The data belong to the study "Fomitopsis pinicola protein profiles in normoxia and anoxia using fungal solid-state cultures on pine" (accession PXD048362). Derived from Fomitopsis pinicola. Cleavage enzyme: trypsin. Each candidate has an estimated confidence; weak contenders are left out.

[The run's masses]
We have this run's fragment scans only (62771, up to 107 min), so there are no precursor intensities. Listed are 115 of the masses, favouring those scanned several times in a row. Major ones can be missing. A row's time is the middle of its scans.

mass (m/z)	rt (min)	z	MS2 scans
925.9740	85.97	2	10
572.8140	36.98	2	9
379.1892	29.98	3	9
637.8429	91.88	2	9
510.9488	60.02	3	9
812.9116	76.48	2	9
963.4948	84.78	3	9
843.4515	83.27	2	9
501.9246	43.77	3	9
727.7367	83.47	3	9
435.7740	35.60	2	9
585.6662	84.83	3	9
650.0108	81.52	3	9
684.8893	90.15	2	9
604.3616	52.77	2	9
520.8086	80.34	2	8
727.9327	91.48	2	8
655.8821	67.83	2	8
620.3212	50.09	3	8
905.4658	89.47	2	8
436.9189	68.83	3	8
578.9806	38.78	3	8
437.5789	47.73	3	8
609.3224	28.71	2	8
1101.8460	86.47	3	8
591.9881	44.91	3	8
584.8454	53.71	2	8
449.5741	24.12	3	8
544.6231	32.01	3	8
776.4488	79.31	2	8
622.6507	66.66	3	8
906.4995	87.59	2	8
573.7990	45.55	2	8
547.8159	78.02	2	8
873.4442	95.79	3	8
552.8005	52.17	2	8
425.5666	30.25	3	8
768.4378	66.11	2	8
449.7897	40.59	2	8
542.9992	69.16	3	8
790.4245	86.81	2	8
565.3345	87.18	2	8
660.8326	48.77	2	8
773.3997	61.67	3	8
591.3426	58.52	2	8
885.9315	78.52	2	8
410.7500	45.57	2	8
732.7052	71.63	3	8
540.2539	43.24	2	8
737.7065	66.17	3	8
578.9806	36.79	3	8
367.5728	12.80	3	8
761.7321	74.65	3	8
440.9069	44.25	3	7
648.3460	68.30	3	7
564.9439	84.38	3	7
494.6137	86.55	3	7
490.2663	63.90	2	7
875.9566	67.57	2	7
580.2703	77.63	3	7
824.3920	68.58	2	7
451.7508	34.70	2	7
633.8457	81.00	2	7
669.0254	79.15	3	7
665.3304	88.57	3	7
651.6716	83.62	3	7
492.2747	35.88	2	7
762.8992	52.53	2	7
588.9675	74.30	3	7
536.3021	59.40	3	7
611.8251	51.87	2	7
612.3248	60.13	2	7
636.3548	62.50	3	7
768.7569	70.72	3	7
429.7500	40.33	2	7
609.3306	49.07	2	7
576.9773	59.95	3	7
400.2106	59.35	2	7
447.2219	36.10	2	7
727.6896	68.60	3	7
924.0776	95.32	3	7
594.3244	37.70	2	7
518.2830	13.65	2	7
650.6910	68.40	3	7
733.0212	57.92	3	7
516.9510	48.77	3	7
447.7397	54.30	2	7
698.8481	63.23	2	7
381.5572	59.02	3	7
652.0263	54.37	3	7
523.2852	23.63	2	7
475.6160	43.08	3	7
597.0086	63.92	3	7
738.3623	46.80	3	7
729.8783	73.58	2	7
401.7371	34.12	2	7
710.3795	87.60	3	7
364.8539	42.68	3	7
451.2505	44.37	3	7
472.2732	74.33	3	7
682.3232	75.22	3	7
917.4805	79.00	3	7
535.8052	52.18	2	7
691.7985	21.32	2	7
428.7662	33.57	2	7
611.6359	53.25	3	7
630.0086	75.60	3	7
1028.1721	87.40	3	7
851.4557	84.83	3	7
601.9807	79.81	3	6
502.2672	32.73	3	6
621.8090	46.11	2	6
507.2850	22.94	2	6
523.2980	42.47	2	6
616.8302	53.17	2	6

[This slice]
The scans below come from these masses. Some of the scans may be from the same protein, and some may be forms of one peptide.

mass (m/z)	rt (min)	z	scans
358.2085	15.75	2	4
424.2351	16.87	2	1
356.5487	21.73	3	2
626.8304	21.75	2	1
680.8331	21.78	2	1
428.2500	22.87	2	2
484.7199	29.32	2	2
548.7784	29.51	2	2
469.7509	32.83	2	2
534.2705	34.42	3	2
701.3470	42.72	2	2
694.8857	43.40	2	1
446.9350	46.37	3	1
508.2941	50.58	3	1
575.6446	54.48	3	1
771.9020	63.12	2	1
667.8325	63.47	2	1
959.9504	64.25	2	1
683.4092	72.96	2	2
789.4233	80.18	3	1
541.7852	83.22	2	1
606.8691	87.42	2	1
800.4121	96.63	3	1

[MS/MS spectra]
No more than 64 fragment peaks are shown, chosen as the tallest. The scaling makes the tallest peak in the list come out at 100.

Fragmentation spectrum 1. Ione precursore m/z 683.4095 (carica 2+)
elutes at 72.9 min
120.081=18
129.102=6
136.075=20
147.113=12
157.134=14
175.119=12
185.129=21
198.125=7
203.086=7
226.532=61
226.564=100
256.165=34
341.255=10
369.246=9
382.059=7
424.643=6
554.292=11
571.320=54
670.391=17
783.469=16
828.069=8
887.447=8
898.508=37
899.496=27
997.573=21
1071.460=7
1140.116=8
Candidates, best first:
- LAALVDIVPPTTR | very high
Identified fragments: 157.134 a2, 175.119 y1, 185.129 b2, 256.165 b3, 341.255 a4, 369.246 b4, 554.292 y5-NH3, 571.320 y5, 670.391 y6, 783.469 y7, 898.508 y8, 997.573 y9

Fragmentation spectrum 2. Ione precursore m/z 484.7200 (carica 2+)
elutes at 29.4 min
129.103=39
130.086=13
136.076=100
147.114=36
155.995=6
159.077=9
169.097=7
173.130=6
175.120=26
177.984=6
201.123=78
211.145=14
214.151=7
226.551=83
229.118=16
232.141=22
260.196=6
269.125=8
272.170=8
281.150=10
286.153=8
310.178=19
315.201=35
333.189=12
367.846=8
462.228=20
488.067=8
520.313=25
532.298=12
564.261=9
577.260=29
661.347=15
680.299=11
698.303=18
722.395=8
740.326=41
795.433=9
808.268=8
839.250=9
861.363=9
Candidates, best first:
- DLYDEASR | very high
Identified fragments: 136.076 Y immonium, 175.120 y1, 201.123 a2, 229.118 b2, 333.189 y3, 462.228 y4, 577.260 y5, 740.326 y6

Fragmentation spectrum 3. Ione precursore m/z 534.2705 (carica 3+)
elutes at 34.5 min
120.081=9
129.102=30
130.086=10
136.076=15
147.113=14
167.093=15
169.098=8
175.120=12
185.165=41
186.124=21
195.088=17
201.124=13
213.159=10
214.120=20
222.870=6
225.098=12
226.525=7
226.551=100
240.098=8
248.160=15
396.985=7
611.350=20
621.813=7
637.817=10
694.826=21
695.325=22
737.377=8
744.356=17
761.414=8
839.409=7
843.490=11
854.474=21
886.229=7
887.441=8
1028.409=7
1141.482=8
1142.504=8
Candidates, best first:
- LVDYDRYNNSLTK | high
Identified fragments: 129.102 y1-H2O, 130.086 y1-NH3, 136.076 Y immonium, 147.113 y1, 185.165 a2, 213.159 b2, 248.160 y2, 694.826 y11++, 695.325 y11++ isotope, 744.356 y12++, 839.409 y7

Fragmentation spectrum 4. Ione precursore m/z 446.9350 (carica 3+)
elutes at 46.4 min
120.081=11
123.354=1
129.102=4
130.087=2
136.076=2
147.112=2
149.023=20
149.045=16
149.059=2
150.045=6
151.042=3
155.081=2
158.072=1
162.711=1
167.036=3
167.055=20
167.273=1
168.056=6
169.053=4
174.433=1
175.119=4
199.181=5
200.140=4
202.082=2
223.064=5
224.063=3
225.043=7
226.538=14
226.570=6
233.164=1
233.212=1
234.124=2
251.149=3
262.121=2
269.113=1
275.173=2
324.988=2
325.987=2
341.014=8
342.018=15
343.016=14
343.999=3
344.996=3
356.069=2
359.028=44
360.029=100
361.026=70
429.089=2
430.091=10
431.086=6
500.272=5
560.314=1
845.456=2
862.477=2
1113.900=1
Candidates, best first:
- LLLHQAGFLAQK | high
Identified fragments: 120.081 F immonium, 129.102 y1-H2O, 130.087 y1-NH3, 147.112 y1, 199.181 a2, 275.173 y2, 500.272 y9++, 845.456 y8-NH3, 862.477 y8

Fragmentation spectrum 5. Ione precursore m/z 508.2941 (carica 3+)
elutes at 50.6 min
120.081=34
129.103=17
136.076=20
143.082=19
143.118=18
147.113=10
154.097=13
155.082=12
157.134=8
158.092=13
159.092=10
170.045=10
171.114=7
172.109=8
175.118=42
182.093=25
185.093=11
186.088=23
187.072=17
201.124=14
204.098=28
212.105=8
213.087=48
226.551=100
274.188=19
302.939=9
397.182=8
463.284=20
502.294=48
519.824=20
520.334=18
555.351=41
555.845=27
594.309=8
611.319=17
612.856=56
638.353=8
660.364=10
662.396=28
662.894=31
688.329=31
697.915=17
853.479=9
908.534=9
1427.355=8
Candidates, best first:
- QAVDALAERPAILR | very high
Identified fragments: 158.092 y1-NH3, 172.109 a2, 175.118 y1, 182.093 b2-H2O, 463.284 y8++, 502.294 prec-H2O+++, 519.824 y9++, 555.351 y10++, 612.856 y11++, 662.396 y12++, 662.894 y12++ isotope, 697.915 y13++, 908.534 y8-NH3

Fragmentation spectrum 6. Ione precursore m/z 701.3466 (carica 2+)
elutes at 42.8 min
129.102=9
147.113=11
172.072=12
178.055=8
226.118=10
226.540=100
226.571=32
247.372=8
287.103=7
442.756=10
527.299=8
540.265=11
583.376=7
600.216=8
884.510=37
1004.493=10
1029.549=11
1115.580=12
Candidates, best first:
- GNDSGSPALEEVVK | high
Identified fragments: 129.102 y1-H2O, 147.113 y1, 172.072 b2, 287.103 b3, 442.756 y8++, 540.265 internal PALEE, 884.510 y8, 1115.580 y11

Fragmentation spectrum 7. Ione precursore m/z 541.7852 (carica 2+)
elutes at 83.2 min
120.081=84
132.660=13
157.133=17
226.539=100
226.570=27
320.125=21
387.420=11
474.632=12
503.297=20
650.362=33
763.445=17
Candidates, best first:
- DGFLFLTNR | high
Identified fragments: 120.081 F immonium, 320.125 b3, 503.297 y4, 650.362 y5, 763.445 y6

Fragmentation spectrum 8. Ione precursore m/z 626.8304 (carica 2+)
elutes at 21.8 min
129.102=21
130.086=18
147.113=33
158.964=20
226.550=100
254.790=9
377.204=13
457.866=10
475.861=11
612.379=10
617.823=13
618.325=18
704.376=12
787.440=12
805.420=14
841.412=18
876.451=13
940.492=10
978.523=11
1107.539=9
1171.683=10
Candidates, best first:
- RFASIETATEK | high
Identified fragments: 129.102 y1-H2O, 130.086 y1-NH3, 147.113 y1, 377.204 y3, 617.823 prec-H2O++, 618.325 prec-NH3++, 704.376 b6, 805.420 b7, 876.451 b8

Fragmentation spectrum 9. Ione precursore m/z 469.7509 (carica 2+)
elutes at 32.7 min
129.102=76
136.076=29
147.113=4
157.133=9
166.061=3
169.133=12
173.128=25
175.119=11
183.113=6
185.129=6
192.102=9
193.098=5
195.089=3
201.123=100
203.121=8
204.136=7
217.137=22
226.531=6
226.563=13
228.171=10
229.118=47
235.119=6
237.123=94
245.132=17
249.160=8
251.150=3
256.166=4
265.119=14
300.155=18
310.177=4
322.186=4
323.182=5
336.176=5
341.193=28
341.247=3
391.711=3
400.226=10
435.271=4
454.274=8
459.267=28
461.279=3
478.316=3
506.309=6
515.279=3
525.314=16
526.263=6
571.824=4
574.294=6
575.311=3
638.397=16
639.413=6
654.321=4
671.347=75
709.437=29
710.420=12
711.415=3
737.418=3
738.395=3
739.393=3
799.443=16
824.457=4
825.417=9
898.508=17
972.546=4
Candidates, best first:
- LDALYSTR | high
Identified fragments: 136.076 Y immonium, 175.119 y1, 201.123 a2, 229.118 b2, 300.155 b3, 526.263 y4, 825.417 y7
Likely interfering peptide: DLALAIHGK (2+), giving 147.113 y1, 204.136 y2, 341.193 y3, 454.274 y4, 525.314 y5, 638.397 y6, 709.437 y7

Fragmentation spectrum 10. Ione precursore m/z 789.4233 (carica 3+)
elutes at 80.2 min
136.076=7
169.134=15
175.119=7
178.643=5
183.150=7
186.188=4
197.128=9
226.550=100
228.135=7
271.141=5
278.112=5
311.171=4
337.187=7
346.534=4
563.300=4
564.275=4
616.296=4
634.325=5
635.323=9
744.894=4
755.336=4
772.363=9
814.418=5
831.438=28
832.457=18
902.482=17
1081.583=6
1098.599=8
Candidates, best first: unknown

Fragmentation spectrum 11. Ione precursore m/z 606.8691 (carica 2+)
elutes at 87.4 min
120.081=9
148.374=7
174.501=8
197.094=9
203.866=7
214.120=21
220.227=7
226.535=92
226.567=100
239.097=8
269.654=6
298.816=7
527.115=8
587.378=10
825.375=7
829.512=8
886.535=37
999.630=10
Candidates, best first:
- NVLKLSPQSVK | low
Identified fragments: 197.094 b2-NH3, 214.120 b2, 886.535 y8, 999.630 y9

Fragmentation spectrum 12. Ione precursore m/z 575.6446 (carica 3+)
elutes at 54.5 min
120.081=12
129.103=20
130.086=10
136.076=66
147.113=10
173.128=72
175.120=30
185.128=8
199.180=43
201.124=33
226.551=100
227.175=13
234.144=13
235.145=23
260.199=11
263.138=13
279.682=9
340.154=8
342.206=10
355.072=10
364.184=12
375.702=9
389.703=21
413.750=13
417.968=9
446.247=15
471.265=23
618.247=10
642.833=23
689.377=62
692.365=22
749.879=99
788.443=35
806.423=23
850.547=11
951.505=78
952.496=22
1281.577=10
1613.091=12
Candidates, best first:
- LLDVVEDDRVPVAER | very high
Identified fragments: 175.120 y1, 199.180 a2, 227.175 b2, 342.206 b3, 413.750 y7++, 471.265 y8++, 642.833 y11++, 692.365 y12++, 749.879 y13++, 806.423 y14++

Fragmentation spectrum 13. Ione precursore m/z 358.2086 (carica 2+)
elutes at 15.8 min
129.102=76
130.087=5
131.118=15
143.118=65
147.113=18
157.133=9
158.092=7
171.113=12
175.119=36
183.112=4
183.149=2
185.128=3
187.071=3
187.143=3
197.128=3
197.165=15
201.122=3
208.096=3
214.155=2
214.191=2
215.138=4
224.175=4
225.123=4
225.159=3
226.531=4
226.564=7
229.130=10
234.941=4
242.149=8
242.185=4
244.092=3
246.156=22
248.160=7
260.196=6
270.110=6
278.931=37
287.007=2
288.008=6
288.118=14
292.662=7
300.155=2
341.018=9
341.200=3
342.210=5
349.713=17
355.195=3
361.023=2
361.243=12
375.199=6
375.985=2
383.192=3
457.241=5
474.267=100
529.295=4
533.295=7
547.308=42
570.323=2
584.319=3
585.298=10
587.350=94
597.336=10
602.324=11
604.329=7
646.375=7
Candidates, best first: no reliable match

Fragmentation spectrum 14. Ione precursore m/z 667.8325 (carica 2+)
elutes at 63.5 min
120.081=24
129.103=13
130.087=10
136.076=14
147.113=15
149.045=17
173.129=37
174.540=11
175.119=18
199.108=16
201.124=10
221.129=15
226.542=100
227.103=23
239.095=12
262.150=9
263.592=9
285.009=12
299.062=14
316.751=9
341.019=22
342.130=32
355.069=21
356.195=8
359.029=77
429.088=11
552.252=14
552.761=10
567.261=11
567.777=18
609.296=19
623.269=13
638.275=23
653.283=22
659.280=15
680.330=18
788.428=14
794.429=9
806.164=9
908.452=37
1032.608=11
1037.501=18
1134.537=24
Candidates, best first:
- SIPEDLAFAESR | very high
Identified fragments: 120.081 F immonium, 173.129 a2, 175.119 y1, 201.124 b2, 262.150 y2, 342.130 internal PED, 567.777 y10++, 609.296 y5, 680.330 y6, 908.452 y8, 1037.501 y9, 1134.537 y10

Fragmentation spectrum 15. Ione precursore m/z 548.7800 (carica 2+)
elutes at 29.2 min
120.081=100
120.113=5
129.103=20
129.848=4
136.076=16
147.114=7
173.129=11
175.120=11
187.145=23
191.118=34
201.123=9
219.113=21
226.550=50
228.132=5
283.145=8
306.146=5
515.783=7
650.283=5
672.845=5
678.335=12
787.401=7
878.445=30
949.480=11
Candidates, best first:
- FASIETATEK | very high
Identified fragments: 120.081 F immonium, 129.103 y1-H2O, 147.114 y1, 173.129 internal SI-CO, 191.118 a2, 201.123 internal SI, 219.113 b2, 306.146 b3, 678.335 y6, 878.445 y8, 949.480 y9

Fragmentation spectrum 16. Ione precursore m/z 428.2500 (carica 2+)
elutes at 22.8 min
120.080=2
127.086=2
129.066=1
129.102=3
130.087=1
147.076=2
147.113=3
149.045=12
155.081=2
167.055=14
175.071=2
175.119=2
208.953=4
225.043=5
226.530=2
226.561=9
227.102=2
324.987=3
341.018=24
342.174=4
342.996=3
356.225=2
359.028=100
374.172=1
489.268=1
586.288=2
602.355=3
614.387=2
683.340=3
Candidates, best first:
- SGPSAPVLK | moderate
Identified fragments: 129.102 y1-H2O, 130.087 y1-NH3, 147.113 y1, 356.225 y7++, 614.387 y6

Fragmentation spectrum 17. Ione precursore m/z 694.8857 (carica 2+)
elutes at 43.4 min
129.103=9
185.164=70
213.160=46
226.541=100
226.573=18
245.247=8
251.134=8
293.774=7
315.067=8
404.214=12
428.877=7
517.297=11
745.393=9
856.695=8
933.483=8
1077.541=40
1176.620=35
Candidates, best first:
- LVVGSSTEVIAGEK | high
Identified fragments: 129.103 y1-H2O, 185.164 a2, 213.160 b2, 404.214 y4, 517.297 y5, 933.483 y9, 1077.541 y11, 1176.620 y12

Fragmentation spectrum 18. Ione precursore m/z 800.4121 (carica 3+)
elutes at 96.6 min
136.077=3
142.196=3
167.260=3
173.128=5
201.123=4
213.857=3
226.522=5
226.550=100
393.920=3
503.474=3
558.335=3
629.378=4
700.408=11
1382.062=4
Candidates, best first:
- SIVDLQDENGDTALNIAALVGNR with an M+1 precursor | low
Identified fragments: 173.128 a2, 201.123 b2, 558.335 y5, 629.378 y6, 700.408 y7

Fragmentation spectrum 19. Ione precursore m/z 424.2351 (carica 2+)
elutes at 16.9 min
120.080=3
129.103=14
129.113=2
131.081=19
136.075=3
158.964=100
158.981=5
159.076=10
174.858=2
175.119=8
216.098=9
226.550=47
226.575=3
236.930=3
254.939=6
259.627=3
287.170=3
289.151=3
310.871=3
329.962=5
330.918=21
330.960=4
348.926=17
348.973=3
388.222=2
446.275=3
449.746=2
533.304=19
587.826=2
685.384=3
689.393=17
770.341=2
Candidates, best first:
- SAGVSTGIR | very high
Identified fragments: 129.113 R immonium, 131.081 a2, 159.076 b2, 175.119 y1, 216.098 b3, 446.275 y4, 533.304 y5, 689.393 y7

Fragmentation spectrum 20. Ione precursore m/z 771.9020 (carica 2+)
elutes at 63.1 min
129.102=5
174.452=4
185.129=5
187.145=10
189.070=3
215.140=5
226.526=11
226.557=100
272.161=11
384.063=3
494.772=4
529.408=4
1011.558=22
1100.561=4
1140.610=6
Candidates, best first:
- TLGMEPLVEVNNAR | high
Identified fragments: 187.145 a2, 215.140 b2, 272.161 b3, 1011.558 y9, 1140.610 y10

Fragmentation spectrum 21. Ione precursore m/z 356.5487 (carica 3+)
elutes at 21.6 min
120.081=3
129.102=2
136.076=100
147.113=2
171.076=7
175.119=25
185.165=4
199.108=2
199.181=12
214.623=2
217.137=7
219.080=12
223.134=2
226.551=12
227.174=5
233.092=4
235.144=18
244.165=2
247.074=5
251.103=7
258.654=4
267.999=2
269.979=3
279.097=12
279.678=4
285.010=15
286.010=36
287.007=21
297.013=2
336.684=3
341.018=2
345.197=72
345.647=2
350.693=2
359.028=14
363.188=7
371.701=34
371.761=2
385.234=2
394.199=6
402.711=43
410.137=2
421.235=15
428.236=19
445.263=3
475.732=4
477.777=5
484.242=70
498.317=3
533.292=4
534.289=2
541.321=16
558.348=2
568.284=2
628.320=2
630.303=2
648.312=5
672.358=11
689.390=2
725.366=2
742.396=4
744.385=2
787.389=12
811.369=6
Candidates, best first:
- LLVPEANRR | very high
Identified fragments: 175.119 y1, 199.181 a2, 214.623 y3-NH3++, 223.134 y3++, 227.174 b2, 258.654 y4++, 363.188 y6-NH3++, 371.701 y6++, 421.235 y7++, 428.236 y3-NH3, 445.263 y3, 477.777 y8++, 628.320 y5-NH3, 725.366 y6-NH3, 742.396 y6

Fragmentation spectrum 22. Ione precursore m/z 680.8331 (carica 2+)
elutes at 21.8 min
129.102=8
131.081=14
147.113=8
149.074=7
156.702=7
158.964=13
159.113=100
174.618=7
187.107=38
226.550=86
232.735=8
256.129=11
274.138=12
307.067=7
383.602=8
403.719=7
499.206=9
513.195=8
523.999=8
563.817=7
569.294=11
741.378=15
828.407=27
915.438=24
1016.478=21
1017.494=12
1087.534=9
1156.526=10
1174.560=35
Candidates, best first:
- SVSATSSTASTFSK | very high
Identified fragments: 129.102 y1-H2O, 147.113 y1, 159.113 a2, 187.107 b2, 256.129 b3-H2O, 274.138 b3, 569.294 y5, 741.378 y7, 828.407 y8, 915.438 y9, 1016.478 y10, 1087.534 y11, 1174.560 y12

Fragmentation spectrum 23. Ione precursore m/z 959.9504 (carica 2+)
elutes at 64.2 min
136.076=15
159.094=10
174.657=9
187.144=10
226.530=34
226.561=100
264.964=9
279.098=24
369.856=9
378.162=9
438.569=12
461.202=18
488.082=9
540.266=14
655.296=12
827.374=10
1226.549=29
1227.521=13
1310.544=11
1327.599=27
Candidates, best first:
- YDVTITGNDIATDYETK | high
Identified fragments: 136.076 Y immonium, 279.098 b2, 378.162 b3, 461.202 b4-H2O, 540.266 y4, 655.296 y5, 827.374 y7, 1226.549 y11, 1327.599 y12

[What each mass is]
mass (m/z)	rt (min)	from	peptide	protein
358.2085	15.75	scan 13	unknown	-
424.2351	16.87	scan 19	SAGVSTGIR	MDM10
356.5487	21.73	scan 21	LLVPEANRR	Proteasome subunit alpha type (S8FND5)
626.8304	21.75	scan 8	RFASIETATEK	BAR-domain-containing protein (S8F3B6)
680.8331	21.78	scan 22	SVSATSSTASTFSK	BAR-domain-containing protein (S8F3B6)
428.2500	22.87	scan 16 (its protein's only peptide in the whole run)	SGPSAPVLK (uncertain)	Apses-domain-containing protein (A0A165SGR6), if the peptide is right (rests on one peptide)
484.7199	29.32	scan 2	DLYDEASR	Proteasome subunit alpha type (S8FND5)
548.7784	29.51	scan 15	FASIETATEK	BAR-domain-containing protein (S8F3B6)
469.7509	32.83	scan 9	LDALYSTR	MDM10
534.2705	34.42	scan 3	LVDYDRYNNSLTK	BAR-domain-containing protein (S8F3B6)
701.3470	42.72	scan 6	GNDSGSPALEEVVK	Urease (S8FIT3)
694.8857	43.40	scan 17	LVVGSSTEVIAGEK	Urease (S8FIT3)
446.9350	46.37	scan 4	LLLHQAGFLAQK	Urease (S8FIT3)
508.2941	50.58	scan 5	QAVDALAERPAILR	Multifunctional tryptophan biosynthesis protein (S8E5T4)
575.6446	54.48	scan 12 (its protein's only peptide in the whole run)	LLDVVEDDRVPVAER	Uncharacterized protein (S8FUF2) (rests on one peptide)
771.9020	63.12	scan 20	TLGMEPLVEVNNAR	Multifunctional tryptophan biosynthesis protein (S8E5T4)
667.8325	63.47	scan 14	SIPEDLAFAESR	Urease (S8FIT3)
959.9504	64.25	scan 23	YDVTITGNDIATDYETK	BAR-domain-containing protein (S8F3B6)
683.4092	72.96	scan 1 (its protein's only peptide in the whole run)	LAALVDIVPPTTR	Mitochondrial import translocase, subunit Tom22 (A0A165LWB7) (rests on one peptide)
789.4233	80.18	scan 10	unknown	-
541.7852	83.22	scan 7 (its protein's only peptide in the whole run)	DGFLFLTNR	Vacuolar membrane-associated protein IML1 (S8FKW7) (rests on one peptide)
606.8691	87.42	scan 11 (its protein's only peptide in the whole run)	NVLKLSPQSVK (uncertain)	TIF32, if the peptide is right (rests on one peptide)
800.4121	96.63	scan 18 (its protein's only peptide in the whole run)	SIVDLQDENGDTALNIAALVGNR with an M+1 precursor (uncertain)	Apses-domain-containing protein (A0A165SGR6), if the peptide is right (rests on one peptide)

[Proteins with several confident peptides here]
- Scans 2 and 21: 2 peptides of Proteasome subunit alpha type (FOMPIDRAFT_1022685, S8FND5, Fomitopsis schrenkii). These scans cover residues 58-66 and 230-237 of its 247 residues.
- Scans 3, 8, 15, 22 and 23: 5 peptides of BAR-domain-containing protein (FOMPIDRAFT_1026541, S8F3B6, Fomitopsis schrenkii). These scans cover residues 36-46, 149-161, 242-258 and 300-313 of its 418 residues.
- Scans 4, 6, 14 and 17: 4 peptides of Urease (FOMPIDRAFT_1059782, S8FIT3, Fomitopsis schrenkii). These scans cover residues 11-22, 379-392, 466-479 and 611-622 of its 855 residues.
- Scans 5 and 20: 2 peptides of Multifunctional tryptophan biosynthesis protein (FOMPIDRAFT_157524, S8E5T4, Fomitopsis schrenkii). These scans cover residues 373-386 and 428-441 of its 848 residues.
- Scans 9 and 19: 2 peptides of Mitochondrial distribution and morphology protein 10 (MDM10, S8FWX5, Fomitopsis schrenkii). These scans cover residues 137-144 and 264-272 of its 447 residues.